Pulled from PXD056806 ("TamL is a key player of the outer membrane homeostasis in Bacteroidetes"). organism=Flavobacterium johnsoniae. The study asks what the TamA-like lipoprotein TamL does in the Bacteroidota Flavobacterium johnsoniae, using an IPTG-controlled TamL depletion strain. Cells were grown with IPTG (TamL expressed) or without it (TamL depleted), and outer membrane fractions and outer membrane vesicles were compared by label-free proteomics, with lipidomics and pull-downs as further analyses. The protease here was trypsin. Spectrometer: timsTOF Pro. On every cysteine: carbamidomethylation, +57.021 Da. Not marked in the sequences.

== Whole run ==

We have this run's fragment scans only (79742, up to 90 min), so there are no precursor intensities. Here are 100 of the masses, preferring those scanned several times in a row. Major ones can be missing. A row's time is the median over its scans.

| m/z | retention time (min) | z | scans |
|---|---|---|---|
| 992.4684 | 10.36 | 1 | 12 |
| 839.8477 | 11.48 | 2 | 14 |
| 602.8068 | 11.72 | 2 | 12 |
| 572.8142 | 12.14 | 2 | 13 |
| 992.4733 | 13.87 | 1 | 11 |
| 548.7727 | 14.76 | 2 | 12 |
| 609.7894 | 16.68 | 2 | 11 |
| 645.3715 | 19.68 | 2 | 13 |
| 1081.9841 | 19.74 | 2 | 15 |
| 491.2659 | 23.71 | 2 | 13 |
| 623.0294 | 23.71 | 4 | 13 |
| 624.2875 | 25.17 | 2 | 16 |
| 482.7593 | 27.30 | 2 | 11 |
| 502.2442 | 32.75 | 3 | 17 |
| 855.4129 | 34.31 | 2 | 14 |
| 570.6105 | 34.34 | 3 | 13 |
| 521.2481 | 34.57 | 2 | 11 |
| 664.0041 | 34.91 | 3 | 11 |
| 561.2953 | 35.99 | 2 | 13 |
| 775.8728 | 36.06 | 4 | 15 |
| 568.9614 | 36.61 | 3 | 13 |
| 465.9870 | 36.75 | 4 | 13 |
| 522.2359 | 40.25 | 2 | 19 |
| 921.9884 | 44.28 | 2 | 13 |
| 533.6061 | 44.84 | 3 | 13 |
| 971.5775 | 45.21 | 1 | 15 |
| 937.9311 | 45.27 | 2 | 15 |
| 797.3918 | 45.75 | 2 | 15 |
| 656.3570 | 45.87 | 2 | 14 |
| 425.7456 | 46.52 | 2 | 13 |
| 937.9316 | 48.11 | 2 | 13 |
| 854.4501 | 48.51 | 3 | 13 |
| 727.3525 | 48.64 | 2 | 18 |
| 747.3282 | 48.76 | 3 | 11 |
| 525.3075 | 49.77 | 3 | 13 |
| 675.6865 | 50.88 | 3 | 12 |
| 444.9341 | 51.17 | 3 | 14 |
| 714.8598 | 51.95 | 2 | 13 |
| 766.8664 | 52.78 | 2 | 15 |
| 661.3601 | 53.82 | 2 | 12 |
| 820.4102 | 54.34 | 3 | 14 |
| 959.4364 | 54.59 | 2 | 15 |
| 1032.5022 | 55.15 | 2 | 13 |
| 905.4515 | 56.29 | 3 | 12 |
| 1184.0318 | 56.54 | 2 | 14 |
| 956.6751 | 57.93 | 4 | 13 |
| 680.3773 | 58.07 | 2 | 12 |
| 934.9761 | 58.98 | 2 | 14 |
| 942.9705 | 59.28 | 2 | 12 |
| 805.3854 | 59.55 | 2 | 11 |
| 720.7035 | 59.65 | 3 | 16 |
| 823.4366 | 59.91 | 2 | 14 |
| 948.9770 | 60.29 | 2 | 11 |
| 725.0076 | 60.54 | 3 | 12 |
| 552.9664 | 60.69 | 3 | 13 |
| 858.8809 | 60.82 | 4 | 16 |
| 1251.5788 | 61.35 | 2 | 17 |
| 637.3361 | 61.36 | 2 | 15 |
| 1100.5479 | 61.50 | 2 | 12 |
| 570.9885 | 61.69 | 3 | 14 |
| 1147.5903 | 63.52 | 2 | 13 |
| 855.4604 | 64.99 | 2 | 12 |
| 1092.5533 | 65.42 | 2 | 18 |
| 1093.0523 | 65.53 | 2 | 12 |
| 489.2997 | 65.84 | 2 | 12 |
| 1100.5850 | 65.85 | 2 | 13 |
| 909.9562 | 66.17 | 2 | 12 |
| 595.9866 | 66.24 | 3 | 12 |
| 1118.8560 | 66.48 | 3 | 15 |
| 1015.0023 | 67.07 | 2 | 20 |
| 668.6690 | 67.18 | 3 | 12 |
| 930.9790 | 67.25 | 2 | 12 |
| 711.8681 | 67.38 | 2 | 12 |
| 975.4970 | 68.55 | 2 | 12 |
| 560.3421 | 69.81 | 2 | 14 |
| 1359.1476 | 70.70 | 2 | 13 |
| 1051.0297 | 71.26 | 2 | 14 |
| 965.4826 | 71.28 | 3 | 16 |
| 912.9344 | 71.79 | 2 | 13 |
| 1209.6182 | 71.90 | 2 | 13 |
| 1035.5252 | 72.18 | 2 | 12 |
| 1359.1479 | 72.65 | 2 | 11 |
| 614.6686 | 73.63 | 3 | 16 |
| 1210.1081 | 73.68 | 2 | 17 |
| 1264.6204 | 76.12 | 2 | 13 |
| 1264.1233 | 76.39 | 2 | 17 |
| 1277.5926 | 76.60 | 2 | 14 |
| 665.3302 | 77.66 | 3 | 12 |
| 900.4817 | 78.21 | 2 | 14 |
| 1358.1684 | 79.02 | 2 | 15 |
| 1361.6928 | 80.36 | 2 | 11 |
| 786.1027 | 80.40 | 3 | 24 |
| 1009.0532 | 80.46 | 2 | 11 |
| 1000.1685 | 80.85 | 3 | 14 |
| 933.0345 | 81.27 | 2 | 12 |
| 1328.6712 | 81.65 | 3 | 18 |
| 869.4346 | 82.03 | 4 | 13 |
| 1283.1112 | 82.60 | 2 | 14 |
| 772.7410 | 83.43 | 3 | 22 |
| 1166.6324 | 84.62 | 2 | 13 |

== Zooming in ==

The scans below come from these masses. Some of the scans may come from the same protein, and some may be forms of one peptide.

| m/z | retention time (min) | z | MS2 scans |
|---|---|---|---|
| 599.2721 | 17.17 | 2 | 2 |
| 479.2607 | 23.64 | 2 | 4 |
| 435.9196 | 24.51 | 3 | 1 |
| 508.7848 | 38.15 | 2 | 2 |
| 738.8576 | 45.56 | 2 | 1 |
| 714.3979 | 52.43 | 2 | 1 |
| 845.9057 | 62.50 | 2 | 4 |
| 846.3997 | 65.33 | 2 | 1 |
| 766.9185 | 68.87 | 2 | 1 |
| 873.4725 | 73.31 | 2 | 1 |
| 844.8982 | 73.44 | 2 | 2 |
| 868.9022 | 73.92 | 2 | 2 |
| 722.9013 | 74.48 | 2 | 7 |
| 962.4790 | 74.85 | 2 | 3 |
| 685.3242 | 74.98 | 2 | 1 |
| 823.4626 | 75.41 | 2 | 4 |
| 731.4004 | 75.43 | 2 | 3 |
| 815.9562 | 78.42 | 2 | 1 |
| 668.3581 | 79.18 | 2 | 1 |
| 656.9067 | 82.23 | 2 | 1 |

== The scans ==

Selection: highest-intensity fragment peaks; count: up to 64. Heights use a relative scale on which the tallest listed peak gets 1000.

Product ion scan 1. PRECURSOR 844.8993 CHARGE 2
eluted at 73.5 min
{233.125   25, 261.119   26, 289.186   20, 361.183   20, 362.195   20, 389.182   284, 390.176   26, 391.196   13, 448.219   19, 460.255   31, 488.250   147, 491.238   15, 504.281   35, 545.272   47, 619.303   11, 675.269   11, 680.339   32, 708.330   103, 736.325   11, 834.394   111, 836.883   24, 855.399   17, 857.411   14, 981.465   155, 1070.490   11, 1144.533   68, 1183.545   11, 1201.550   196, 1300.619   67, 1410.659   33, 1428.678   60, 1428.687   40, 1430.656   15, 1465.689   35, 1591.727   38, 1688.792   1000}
Marked peaks: none made
Ranking: unidentified

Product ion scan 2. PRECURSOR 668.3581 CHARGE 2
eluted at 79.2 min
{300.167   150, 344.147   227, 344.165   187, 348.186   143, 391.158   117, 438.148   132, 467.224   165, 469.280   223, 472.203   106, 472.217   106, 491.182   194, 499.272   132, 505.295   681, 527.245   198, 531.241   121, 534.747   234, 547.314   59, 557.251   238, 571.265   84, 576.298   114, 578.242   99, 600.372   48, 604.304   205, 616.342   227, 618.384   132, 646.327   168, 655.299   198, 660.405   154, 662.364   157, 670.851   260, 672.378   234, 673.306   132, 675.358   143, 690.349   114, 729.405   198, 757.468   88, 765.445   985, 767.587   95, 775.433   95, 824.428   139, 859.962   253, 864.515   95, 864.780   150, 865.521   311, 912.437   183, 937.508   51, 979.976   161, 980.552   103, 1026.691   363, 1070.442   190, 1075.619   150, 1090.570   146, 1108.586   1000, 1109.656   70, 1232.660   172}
Marked peaks: y5 at 505.295, y6 +I at 618.384, y7 +F at 765.445, y8 +V at 864.515, y10 +ED at 1108.586, b4 at 472.203, b5 +V at 571.265, y6-H2O at 600.372, y10-H2O at 1090.570
Ranking: {"NLEDVFISLTGK": "strong, 90%"}
Protein: ABC transporter ATP-binding protein (BKM63_06470, A0A1J7BVB6)

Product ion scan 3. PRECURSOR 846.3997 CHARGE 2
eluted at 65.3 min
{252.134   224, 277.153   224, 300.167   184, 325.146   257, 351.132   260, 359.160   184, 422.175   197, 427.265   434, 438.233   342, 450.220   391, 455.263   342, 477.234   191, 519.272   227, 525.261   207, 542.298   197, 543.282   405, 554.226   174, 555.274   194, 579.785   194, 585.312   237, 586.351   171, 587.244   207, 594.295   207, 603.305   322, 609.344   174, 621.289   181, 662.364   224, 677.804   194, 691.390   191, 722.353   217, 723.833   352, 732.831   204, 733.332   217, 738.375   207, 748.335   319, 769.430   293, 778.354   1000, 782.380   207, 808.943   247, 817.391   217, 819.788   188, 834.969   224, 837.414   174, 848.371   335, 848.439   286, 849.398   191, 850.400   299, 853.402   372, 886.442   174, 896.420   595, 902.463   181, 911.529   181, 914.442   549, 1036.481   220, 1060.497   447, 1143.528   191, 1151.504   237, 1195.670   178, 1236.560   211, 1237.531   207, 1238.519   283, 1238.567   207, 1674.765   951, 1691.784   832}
Marked peaks: y4 at 450.220, y8 at 778.354, y9 +A at 849.398, y12 +SN(deam)W at 1237.531, y14++ +NL at 732.831, b5 at 455.263, b6 +S at 542.298, b9 +N(deam)WA at 914.442, b12 +GGD at 1143.528, y14-H2O++ at 723.833, b4-NH3 at 325.146, b5-NH3 at 438.233, b6-NH3 at 525.261, b9-H2O at 896.420, a5 at 427.265, a9 at 886.442, p at 1691.784, int(GDVS) at 359.160, y14++ isotope at 733.332
Ranking: {"GGLNLSN(deam)WAGGDVSDTK": "moderate, 70%"}
Protein: Outer membrane protein beta-barrel domain-containing protein (Fjoh_0125, A5FNR0), if the peptide is right

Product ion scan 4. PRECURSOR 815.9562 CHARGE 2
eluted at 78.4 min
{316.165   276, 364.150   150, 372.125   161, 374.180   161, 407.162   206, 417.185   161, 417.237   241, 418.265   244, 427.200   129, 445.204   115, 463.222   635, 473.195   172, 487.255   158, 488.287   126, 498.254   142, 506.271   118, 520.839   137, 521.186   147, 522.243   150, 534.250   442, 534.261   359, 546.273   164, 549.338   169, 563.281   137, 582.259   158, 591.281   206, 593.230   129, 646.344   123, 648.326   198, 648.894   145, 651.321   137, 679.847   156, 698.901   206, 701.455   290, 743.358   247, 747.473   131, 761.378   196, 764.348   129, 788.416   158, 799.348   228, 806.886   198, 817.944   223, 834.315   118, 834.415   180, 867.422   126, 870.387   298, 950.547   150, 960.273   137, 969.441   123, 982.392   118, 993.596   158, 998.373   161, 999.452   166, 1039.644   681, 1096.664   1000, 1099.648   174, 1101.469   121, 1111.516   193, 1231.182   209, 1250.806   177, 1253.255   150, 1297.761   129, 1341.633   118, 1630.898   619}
Marked peaks: y4 at 418.265, y7 +GIL at 701.455, y10 +PQL at 1039.644, y11 +G at 1096.664, b4 at 463.222, b5 +A at 534.261, b6 +G at 591.281, b3-H2O at 316.165, b4-H2O at 445.204, b8-NH3 at 799.348, a6 at 563.281
Ranking: {"FSVEAGPQLGILLSAK via the M+1 peak": "moderate, 65%"}
Protein: Outer membrane protein beta-barrel domain-containing protein (Fjoh_0125, A5FNR0), if the peptide is right

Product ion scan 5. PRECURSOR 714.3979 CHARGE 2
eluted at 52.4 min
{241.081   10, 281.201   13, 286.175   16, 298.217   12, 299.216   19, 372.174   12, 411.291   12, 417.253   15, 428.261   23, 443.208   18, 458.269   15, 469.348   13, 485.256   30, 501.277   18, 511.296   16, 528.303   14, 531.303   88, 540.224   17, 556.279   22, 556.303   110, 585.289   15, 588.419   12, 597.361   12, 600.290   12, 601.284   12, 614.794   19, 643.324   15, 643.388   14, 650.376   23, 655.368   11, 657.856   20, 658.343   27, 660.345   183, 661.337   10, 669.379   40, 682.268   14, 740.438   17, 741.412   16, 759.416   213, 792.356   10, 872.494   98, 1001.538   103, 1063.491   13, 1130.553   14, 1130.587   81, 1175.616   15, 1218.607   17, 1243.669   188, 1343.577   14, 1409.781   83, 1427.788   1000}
Marked peaks: y3 +NKR at 417.253, y4 +N at 531.303, y5 +E at 660.345, y6 +V at 759.416, y7 +I at 872.494, y8 +E at 1001.538, y8++ at 501.277, y9 +E at 1130.587, y10 +I at 1243.669, y11++ +A at 657.856, b3 +LAI at 298.217, b5 +EE at 556.303, b6 +I at 669.379, y5-NH3 at 643.324, y6-H2O at 741.412, a5 at 528.303, p at 1427.788
Ranking: {"LAIEEIVENNKR": "very strong, 99%"}
Protein: Uncharacterized protein (SAMN05444388_101917, A0A1M5HM32)

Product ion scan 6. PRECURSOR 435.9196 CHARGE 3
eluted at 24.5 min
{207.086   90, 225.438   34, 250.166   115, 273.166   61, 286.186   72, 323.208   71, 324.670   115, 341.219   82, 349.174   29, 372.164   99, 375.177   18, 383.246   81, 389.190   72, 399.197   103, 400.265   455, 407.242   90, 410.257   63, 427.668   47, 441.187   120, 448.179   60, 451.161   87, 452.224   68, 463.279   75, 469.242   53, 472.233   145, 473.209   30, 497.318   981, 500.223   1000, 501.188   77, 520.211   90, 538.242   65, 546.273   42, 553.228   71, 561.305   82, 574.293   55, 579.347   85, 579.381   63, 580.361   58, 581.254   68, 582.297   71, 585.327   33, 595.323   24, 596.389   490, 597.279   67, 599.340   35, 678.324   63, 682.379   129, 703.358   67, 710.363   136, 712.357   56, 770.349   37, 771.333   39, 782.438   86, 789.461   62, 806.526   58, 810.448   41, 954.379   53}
Marked peaks: y3 +PKR at 400.265, y4 +P at 497.318, y5 +V at 596.389, y7 +PI at 806.526, b3 +SHF at 372.164, b4 +Q at 500.223, b5 +P at 597.279, b6 +I at 710.363, y2-NH3 at 286.186, y3-NH3 at 383.246, b2-H2O at 207.086, a4 at 472.233, int(PPK) at 323.208
Ranking: {"SHFQPIVPPKR": "very strong, 99%"}
Protein: Uncharacterized protein (SAMN05444388_101917, A0A1M5HM32)

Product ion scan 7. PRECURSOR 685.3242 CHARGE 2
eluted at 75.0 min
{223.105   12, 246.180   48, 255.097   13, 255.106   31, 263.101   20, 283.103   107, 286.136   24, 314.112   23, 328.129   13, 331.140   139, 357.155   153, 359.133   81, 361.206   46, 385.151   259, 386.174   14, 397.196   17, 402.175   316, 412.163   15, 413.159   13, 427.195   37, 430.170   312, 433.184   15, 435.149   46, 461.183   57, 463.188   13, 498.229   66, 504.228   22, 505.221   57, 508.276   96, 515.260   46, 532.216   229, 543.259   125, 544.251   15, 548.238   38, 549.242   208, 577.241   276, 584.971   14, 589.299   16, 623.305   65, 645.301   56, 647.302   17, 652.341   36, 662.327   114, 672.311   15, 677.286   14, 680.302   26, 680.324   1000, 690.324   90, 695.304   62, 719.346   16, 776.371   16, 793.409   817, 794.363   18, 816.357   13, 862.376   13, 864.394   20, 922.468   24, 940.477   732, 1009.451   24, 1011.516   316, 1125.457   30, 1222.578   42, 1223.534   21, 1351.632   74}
Marked peaks: y2 +VK at 246.180, y3 +D at 361.206, y4 +F at 508.276, y5 +D at 623.305, y6 +G at 680.324, y7 +L at 793.409, y8 +F at 940.477, y9 +A at 1011.516, y12 +D(-h2o)GG at 1222.578, b4 at 359.133, b5 +A at 430.170, b6 +F at 577.241, b7 +L at 690.324, b9 +GD at 862.376, b10 +F at 1009.451, b12 +DV at 1223.534, y7-NH3 at 776.371, y8-H2O at 922.468, b5-H2O at 412.163, b7-H2O at 672.311, a4 at 331.140, a5 at 402.175, a6 at 549.242, a7 at 662.327, int(DF) at 263.101, int(D(-h2o)GGA) at 283.103, int(GDFD) at 435.149
Ranking: {"FD(-h2o)GGAFLGDFDVK": "moderate, 75%"}
Protein: Outer membrane protein beta-barrel domain-containing protein (Fjoh_0125, A5FNR0), if the peptide is right

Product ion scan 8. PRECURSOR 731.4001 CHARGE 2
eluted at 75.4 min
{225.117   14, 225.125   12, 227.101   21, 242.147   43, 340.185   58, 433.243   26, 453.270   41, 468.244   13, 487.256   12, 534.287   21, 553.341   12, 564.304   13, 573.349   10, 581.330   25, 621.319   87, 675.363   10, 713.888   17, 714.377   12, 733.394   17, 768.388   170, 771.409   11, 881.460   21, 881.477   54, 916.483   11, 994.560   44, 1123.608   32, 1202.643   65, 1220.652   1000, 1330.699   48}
Marked peaks: y4 at 433.243, y5 +T at 534.287, y6 +S at 621.319, y7 +F at 768.388, y8 +L at 881.477, y9 +L at 994.560, y10 +E at 1123.608, y11 +P at 1220.652, b2 +IQ at 242.147, b4 +PE at 468.244, b5 +L at 581.330, y11-H2O at 1202.643, y12-H2O at 1330.699, b2-NH3 at 225.125, b5-NH3 at 564.304, int(PE) at 227.101, int(PEL) at 340.185, int(PELL) at 453.270
Ranking: {"IQPELLFSTQGTK": "very strong, 99%"}
Protein: Outer membrane protein beta-barrel domain-containing protein (Fjoh_0125, A5FNR0)

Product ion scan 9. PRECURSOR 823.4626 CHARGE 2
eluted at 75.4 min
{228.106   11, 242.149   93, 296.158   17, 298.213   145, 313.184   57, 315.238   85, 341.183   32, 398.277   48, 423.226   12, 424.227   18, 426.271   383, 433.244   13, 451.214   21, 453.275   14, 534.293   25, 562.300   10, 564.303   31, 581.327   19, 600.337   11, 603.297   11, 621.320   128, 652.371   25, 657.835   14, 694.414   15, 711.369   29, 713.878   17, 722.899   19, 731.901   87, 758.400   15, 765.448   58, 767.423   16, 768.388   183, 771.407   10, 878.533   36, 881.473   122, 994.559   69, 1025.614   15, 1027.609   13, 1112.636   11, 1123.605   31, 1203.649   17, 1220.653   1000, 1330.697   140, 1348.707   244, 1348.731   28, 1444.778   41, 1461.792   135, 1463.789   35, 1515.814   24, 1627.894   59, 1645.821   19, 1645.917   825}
Compared with scan 8, the neutral mass is about 184.12 Da heavier. Recurring here: scan 8's y4, y5, y6, y7, y8, y9, y10 and y11. Shifted by that mass: that scan's b2 to 426.271 (b4 here), b4 to 652.371 (b6 here), b5 to 765.448 (b7 here).
Marked peaks: y4 at 433.244, y5 +T at 534.293, y6 +S at 621.320, y7 +F at 768.388, y8 +L at 881.473, y9 +L at 994.559, y10 +E at 1123.605, y10++ at 562.300, y11 +P at 1220.653, y12 +Q at 1348.707, y13 +I at 1461.792, b3 +LAI at 298.213, b4 +Q at 426.271, b6 +PE at 652.371, b7 +L at 765.448, b8 +L at 878.533, b9 +F at 1025.614, b10 +S at 1112.636, y12-H2O at 1330.697, y13-NH3 at 1444.778, y14-NH3 at 1515.814, y14-NH3++ at 758.400, a4 at 398.277, p at 1645.917, int(IQ) at 242.149, int(PELLF) at 600.337
Ranking: {"LAIQPELLFSTQGTK": "very strong, 99%"}
Protein: Outer membrane protein beta-barrel domain-containing protein (Fjoh_0125, A5FNR0)

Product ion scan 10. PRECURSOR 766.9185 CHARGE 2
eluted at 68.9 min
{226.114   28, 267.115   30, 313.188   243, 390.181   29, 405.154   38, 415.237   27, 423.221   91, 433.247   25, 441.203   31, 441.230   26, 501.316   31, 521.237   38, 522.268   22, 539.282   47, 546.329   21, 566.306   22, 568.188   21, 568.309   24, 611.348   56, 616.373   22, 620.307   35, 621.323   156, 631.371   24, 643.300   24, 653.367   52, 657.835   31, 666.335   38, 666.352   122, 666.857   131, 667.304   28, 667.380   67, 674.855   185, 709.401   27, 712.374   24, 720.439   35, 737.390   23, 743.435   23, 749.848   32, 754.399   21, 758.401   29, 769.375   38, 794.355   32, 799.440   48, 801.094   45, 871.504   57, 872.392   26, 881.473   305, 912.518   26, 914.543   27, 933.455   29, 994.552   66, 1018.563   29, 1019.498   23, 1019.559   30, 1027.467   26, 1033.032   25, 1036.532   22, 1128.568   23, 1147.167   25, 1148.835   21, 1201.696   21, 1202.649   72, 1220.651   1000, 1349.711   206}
Relative to scan 8, this peptide measures about 71.04 Da heavier. Shared peaks include scan 8's y4, y6, y8, y9 and y11. Moved by the same mass: that scan's b2 to 313.188 (b3 here), b4 to 539.282 (b5 here).
Marked peaks: y4 at 433.247, y6 +ST at 621.323, y8 +LF at 881.473, y9 +L at 994.552, y11 +PE at 1220.651, y12++ +Q at 674.855, b3 +AIQ at 313.188, b5 +PE at 539.282, b8 +LLF at 912.518, y4-H2O at 415.237, y11-H2O at 1202.649, y12-NH3++ at 666.352, p-NH3++ at 758.401, y12-NH3++ isotope at 666.857
Ranking: {"AIQPELLFSTQGTK": "strong, 85%"}
Protein: Outer membrane protein beta-barrel domain-containing protein (Fjoh_0125, A5FNR0)

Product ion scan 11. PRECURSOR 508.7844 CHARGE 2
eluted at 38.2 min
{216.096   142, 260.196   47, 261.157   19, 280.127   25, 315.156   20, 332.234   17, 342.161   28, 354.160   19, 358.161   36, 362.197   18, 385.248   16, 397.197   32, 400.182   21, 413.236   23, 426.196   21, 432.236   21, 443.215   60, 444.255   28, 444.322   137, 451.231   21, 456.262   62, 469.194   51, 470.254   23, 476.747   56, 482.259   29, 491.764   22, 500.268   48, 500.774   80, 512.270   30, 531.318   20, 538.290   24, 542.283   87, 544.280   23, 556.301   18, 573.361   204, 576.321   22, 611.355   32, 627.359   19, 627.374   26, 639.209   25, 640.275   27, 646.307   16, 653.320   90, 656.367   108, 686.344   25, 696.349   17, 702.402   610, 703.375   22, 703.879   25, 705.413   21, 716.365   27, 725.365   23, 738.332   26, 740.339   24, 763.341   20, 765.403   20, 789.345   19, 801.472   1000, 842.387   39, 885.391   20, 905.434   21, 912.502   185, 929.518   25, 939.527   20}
Marked peaks: y2 +LK at 260.196, y4 +LA at 444.322, y5 +E at 573.361, y6 +E at 702.402, y7 +V at 801.472, y8 +Q at 929.518, b2 +SQ at 216.096, b6 at 686.344, y8-NH3 at 912.502, y8-H2O++ at 456.262, b4-H2O at 426.196, b7-NH3 at 740.339, p-NH3++ at 500.268, int(VEE) at 358.161, int(EELA) at 443.215
Ranking: {"SQVEELALK": "very strong, 99%"}
Protein: Uncharacterized protein (SAMN05444388_101917, A0A1M5HM32)

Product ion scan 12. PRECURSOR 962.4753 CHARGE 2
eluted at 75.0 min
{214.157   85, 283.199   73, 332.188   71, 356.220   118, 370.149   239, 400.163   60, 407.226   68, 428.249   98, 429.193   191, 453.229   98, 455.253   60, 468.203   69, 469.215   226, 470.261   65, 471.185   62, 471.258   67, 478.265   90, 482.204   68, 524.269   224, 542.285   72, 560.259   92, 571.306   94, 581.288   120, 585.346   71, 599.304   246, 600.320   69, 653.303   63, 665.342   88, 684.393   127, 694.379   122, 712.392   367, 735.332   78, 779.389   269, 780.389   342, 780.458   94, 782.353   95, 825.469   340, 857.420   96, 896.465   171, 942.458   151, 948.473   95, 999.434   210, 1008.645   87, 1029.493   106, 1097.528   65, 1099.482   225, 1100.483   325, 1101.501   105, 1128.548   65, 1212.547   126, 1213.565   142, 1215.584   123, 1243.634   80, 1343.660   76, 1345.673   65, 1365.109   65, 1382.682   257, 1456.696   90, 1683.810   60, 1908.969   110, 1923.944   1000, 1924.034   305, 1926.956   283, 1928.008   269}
Marked peaks: y5 at 653.303, y6 +E at 782.353, y9 +TSE at 1099.482, y10 +L at 1212.547, y12 +GI at 1382.682, b3 +ELL at 356.220, b5 +DA at 542.285, b6 +G at 599.304, b7 +I at 712.392, b8 +L at 825.469, b4-H2O at 453.229, b5-H2O at 524.269, b6-H2O at 581.288, b7-H2O at 694.379, a6 at 571.306, a7 at 684.393, p at 1923.944
Ranking: {"ELLDAGILTSEEFETEK": "strong, 90%"}
Protein: Ankyrin (Fjoh_0898, A5FLJ0)

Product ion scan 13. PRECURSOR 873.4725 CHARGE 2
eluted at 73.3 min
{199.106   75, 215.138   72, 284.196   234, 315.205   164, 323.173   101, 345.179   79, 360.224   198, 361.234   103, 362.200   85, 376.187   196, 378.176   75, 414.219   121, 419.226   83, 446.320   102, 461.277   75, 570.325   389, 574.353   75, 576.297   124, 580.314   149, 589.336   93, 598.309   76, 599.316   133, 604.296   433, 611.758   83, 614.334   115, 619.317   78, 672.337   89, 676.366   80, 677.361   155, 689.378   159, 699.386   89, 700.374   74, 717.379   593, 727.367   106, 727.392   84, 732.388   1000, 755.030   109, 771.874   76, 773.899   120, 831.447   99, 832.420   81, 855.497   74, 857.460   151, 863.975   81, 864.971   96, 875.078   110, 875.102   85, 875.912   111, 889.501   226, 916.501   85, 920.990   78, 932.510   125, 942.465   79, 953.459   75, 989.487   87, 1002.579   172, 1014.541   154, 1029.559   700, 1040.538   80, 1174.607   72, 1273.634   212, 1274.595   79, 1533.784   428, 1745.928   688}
Marked peaks: y3 +QSK at 362.200, y4 +V at 461.277, y5 +D at 576.297, y7 +GV at 732.388, y8 +V at 831.447, y9 +T at 932.510, y10 +P at 1029.559, y12 +DE at 1273.634, y14 +FL at 1533.784, b3 +VLF at 360.224, b6 +LDE at 717.379, b9 +PTV at 1014.541, y3-NH3 at 345.179, b5-H2O at 570.325, p-NH3++ at 864.971, p at 1745.928, int(PT) at 199.106, int(FLD) at 376.187
Ranking: {"VLFLDEPTVGVDVQSK": "very strong, 99%"}
Protein: ABC transporter ATP-binding protein (BKM63_06470, A0A1J7BVB6)

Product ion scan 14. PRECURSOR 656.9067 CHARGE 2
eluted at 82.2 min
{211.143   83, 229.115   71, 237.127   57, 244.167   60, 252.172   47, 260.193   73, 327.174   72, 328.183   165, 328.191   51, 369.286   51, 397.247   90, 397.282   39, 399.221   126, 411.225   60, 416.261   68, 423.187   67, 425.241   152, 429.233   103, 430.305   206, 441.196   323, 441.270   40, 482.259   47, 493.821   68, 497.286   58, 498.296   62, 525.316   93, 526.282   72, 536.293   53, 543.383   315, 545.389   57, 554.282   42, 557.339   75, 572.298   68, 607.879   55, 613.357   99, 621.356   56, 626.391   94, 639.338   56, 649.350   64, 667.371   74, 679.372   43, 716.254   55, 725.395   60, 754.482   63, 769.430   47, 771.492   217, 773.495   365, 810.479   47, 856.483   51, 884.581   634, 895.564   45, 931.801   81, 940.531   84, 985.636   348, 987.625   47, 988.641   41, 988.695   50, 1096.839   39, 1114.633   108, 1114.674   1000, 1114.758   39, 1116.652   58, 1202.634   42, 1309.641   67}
Marked peaks: y2 +LK at 260.193, y4 +GL at 430.305, y5 +L at 543.383, y7 +DL at 771.492, y8 +L at 884.581, y9 +T at 985.636, y10 +E at 1114.674, b3 +VVE at 328.183, b4 +T at 429.233, b9 at 940.531, y7-NH3 at 754.482, b4-H2O at 411.225, b6-H2O at 639.338, int(LLGL) at 397.282, int(DLLG) at 399.221
Ranking: {"VVETLDLLGLLK": "very strong, 99%"}
Protein: a variant or close relative of ABC transporter ATP-binding protein (BKM63_06470, A0A1J7BVB6)

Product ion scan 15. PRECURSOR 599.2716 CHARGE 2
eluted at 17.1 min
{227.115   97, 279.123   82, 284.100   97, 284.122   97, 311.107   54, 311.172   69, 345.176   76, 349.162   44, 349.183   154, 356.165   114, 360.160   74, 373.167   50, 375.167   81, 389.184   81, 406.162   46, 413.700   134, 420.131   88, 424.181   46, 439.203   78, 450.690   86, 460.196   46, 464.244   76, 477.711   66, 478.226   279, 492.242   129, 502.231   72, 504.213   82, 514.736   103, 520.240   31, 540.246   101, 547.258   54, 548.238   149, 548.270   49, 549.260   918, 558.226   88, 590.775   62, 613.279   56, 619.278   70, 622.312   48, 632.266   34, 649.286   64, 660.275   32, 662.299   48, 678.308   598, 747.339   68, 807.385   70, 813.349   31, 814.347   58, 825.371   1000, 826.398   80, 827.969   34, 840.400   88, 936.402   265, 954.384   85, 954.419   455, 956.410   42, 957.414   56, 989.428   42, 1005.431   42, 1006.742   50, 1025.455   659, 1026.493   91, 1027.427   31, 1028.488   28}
Marked peaks: y3 +SSR at 349.183, y4 +E at 478.226, y5 +A at 549.260, y6 +E at 678.308, y7 +F at 825.371, y8 +E at 954.419, y8++ at 477.711, y9 +A at 1025.455, b4 at 373.167, b5 +F at 520.240, b6 +E at 649.286, b9 +AES at 936.402, b5-H2O at 502.231, b10-H2O at 1005.431, a4 at 345.176, a5 at 492.242, int(EFE) at 406.162
Ranking: {"TAAEFEAESSR": "very strong, 99%"}
Protein: Regulator of protease activity HflC, stomatin/prohibitin superfamily (SAMN05444388_108186, A0A1M5RKL2)

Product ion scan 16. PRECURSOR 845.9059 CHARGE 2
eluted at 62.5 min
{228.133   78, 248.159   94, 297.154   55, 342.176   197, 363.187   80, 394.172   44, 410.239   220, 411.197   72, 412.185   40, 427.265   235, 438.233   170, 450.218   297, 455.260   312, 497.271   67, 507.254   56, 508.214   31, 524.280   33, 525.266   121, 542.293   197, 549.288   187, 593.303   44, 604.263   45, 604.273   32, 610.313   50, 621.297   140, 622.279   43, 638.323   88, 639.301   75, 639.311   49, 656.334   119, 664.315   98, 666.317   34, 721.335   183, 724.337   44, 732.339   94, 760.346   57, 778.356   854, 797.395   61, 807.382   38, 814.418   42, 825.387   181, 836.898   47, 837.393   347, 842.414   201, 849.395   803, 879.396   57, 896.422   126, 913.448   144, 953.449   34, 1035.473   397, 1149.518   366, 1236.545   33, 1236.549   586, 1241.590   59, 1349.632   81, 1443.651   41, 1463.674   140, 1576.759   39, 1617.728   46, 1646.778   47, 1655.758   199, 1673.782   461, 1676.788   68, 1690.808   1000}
Marked peaks: y2 +TK at 248.159, y3 +D at 363.187, y4 +S at 450.218, y5 +V at 549.288, y6 +D at 664.315, y7 +G at 721.335, y8 +G at 778.356, y9 +A at 849.395, y10 +W at 1035.473, y11 +N at 1149.518, y12 +S at 1236.549, y13 +L at 1349.632, y14 +N at 1463.674, y14++ at 732.339, y15 +L at 1576.759, b3 +GGL at 228.133, b4 +N at 342.176, b5 +L at 455.260, b6 +S at 542.293, b7 +N at 656.334, b8 +W at 842.414, b9 +A at 913.448, b13 at 1241.590, b15 +SD at 1443.651, y8-H2O at 760.346, y13-H2O++ at 666.317, b5-NH3 at 438.233, b6-H2O at 524.280, b6-NH3 at 525.266, b7-H2O at 638.323, b7-NH3 at 639.311, b8-NH3 at 825.387, b9-NH3 at 896.422, b10-NH3 at 953.449, a5 at 427.265, a8 at 814.418, p-H2O++ at 836.898, p-NH3++ at 837.393, p at 1690.808
Ranking: {"GGLNLSNWAGGDVSDTK": "very strong, 99%"}
Protein: Outer membrane protein beta-barrel domain-containing protein (Fjoh_0125, A5FNR0)

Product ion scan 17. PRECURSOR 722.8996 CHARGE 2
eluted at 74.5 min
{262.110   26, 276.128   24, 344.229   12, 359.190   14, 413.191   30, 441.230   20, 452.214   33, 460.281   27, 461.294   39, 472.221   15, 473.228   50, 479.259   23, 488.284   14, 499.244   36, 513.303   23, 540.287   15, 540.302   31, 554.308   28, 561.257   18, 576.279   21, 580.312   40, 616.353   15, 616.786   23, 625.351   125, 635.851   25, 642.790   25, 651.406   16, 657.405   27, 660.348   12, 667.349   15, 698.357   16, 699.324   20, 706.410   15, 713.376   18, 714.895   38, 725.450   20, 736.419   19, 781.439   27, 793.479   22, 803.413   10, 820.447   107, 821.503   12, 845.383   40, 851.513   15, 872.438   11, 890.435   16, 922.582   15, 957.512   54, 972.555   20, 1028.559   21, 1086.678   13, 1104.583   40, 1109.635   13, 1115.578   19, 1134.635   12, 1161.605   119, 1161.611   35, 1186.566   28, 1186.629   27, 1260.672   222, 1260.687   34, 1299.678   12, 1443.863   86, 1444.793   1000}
Marked peaks: y4 at 460.281, y8 at 820.447, y9 +H at 957.512, y9++ at 479.259, y10 +F at 1104.583, y11 +G at 1161.605, y12 +V at 1260.672, b5 at 488.284, b6 +H at 625.351, b8 +VG at 781.439, b7-H2O at 706.410, p at 1444.793
Ranking: {"ALVGFHVGGFAEIK": "very strong, 99%"}
Protein: Outer membrane protein beta-barrel domain-containing protein (Fjoh_0125, A5FNR0)

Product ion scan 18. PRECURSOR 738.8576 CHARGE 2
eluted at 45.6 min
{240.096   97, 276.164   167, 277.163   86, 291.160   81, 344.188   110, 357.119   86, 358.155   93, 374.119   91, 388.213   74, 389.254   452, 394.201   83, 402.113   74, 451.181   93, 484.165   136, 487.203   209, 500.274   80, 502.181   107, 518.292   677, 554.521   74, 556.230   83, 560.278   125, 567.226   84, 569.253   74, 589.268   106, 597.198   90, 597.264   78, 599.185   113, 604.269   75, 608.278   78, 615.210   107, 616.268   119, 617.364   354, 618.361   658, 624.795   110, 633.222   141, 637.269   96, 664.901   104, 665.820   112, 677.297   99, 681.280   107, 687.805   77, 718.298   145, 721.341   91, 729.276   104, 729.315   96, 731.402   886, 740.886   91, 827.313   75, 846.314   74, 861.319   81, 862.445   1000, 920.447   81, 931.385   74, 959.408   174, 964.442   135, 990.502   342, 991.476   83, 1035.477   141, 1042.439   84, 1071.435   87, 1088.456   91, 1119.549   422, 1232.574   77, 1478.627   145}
Marked peaks: y2 +TR at 276.164, y3 +I at 389.254, y4 +E at 518.292, y5 +V at 617.364, y6 +N at 731.402, y7 +M at 862.445, y8 +Q at 990.502, y9 +E at 1119.549, y9++ at 560.278, y10++ +E at 624.795, b3 +IDE at 358.155, b4 +E at 487.203, b8 at 959.408, b9 +E at 1088.456, y4-H2O at 500.274, b6-NH3 at 729.276, b9-NH3 at 1071.435, int(DEE) at 374.119, int(DEEQ) at 502.181
Ranking: {"IDEEQMNVEITR": "very strong, 99%"}
Protein: Uncharacterized protein (SAMN05444388_101917, A0A1M5HM32)

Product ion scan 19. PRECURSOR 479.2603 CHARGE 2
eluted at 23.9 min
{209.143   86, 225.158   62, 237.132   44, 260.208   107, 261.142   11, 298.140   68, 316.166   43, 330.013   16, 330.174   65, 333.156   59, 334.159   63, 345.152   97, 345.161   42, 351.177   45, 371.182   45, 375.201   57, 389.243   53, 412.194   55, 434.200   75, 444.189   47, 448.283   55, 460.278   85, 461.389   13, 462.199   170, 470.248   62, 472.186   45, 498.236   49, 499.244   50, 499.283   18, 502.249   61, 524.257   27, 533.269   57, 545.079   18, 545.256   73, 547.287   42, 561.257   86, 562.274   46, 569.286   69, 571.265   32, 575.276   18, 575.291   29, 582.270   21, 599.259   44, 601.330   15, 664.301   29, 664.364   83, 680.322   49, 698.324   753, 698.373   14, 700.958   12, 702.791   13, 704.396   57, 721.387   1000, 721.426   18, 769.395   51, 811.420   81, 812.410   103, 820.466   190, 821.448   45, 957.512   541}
Marked peaks: y3 +EIK at 389.243, y4 +A at 460.278, y6 +GF at 664.364, y7 +G at 721.387, y8 +V at 820.466, b2 +HV at 237.132, b4 +GG at 351.177, b5 +F at 498.236, b6 +A at 569.286, b7 +E at 698.324, b8 +I at 811.420, b7-H2O at 680.322, a2 at 209.143, p-H2O++ at 470.248, p at 957.512, int(GGFA) at 333.156
Ranking: {"HVGGFAEIK": "very strong, 99%"}
Protein: Outer membrane protein beta-barrel domain-containing protein (Fjoh_0125, A5FNR0)

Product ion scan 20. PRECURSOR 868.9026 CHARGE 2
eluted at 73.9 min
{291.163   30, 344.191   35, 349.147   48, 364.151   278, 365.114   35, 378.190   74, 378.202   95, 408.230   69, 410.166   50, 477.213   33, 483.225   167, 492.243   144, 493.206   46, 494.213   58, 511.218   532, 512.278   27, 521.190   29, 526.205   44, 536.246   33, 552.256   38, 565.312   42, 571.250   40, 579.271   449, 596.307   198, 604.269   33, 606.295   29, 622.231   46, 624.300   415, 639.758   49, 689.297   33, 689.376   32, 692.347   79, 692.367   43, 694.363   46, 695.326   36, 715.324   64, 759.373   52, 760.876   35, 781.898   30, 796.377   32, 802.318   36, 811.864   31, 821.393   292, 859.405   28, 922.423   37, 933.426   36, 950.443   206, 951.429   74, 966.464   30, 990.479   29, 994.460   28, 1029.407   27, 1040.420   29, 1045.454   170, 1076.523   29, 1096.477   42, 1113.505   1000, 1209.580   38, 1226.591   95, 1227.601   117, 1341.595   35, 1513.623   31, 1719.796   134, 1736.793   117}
Marked peaks: y3 +GSK at 291.163, y4 +S at 378.202, y5 +N at 492.243, y6 +S at 579.271, y7 +L at 692.367, y8 +E at 821.393, y9 +E at 950.443, y10 +Y at 1113.505, y11 +I at 1226.591, y13++ +FF at 760.876, b3 +TDF at 364.151, b4 +F at 511.218, b5 +I at 624.300, b8 +YEE at 1045.454, y9-NH3 at 933.426, y10-NH3 at 1096.477, y11-NH3 at 1209.580, b4-H2O at 493.206, b5-H2O at 606.295, b11-H2O at 1341.595, a4 at 483.225, a5 at 596.307, p at 1736.793, int(FFI) at 408.230, y11 isotope at 1227.601
Ranking: {"TDFFIYEELSNSGSK": "very strong, 99%"}
Protein: Uncharacterized protein (SAMN05444388_101917, A0A1M5HM32)

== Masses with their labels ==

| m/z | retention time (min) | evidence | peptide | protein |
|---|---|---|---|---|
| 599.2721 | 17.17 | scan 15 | TAAEFEAESSR | Regulator of protease activity HflC, stomatin/prohibitin superfamily (A0A1M5RKL2) |
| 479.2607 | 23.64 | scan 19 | HVGGFAEIK | Outer membrane protein beta-barrel domain-containing protein (A5FNR0) |
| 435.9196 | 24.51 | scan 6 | SHFQPIVPPKR | Uncharacterized protein (A0A1M5HM32) |
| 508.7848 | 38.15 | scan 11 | SQVEELALK | Uncharacterized protein (A0A1M5HM32) |
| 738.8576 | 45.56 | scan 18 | IDEEQMNVEITR | Uncharacterized protein (A0A1M5HM32) |
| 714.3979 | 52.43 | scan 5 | LAIEEIVENNKR | Uncharacterized protein (A0A1M5HM32) |
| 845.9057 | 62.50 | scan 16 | GGLNLSNWAGGDVSDTK | Outer membrane protein beta-barrel domain-containing protein (A5FNR0) |
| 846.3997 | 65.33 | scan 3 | GGLNLSN(deam)WAGGDVSDTK (uncertain) | Outer membrane protein beta-barrel domain-containing protein (A5FNR0), if the peptide is right |
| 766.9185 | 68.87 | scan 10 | AIQPELLFSTQGTK | Outer membrane protein beta-barrel domain-containing protein (A5FNR0) |
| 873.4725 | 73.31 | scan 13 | VLFLDEPTVGVDVQSK | ABC transporter ATP-binding protein (A0A1J7BVB6) |
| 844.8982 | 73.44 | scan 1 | not assigned | - |
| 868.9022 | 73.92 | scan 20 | TDFFIYEELSNSGSK | Uncharacterized protein (A0A1M5HM32) |
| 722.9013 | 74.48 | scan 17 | ALVGFHVGGFAEIK | Outer membrane protein beta-barrel domain-containing protein (A5FNR0) |
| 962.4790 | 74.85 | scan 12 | ELLDAGILTSEEFETEK | Ankyrin (A5FLJ0) |
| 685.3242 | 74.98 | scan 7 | FD(-h2o)GGAFLGDFDVK (uncertain) | Outer membrane protein beta-barrel domain-containing protein (A5FNR0), if the peptide is right |
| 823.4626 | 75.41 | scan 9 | LAIQPELLFSTQGTK | Outer membrane protein beta-barrel domain-containing protein (A5FNR0) |
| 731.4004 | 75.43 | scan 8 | IQPELLFSTQGTK | Outer membrane protein beta-barrel domain-containing protein (A5FNR0) |
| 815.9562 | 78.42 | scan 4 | FSVEAGPQLGILLSAK via the M+1 peak (uncertain) | Outer membrane protein beta-barrel domain-containing protein (A5FNR0), if the peptide is right |
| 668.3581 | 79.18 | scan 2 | NLEDVFISLTGK | ABC transporter ATP-binding protein (A0A1J7BVB6) |
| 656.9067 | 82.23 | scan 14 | VVETLDLLGLLK | a variant or close relative of ABC transporter ATP-binding protein (A0A1J7BVB6) |

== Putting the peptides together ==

- Scans 2, 13 and 14: 3 peptides of ABC transporter ATP-binding protein (BKM63_06470, A0A1J7BVB6) or of its close relatives.
- Scans 5, 6, 11, 18 and 20: 5 peptides of Uncharacterized protein (SAMN05444388_101917, A0A1M5HM32). These scans cover residues 98-108, 115-126, 226-237, 304-318 and 322-330 of its 559 residues.
- Scans 8, 9, 10, 16, 17 and 19: 6 peptides of Outer membrane protein beta-barrel domain-containing protein (Fjoh_0125, A5FNR0). These scans cover residues 28-58 and 63-77 of its 194 residues. Scans 3, 4 and 7 may belong here too.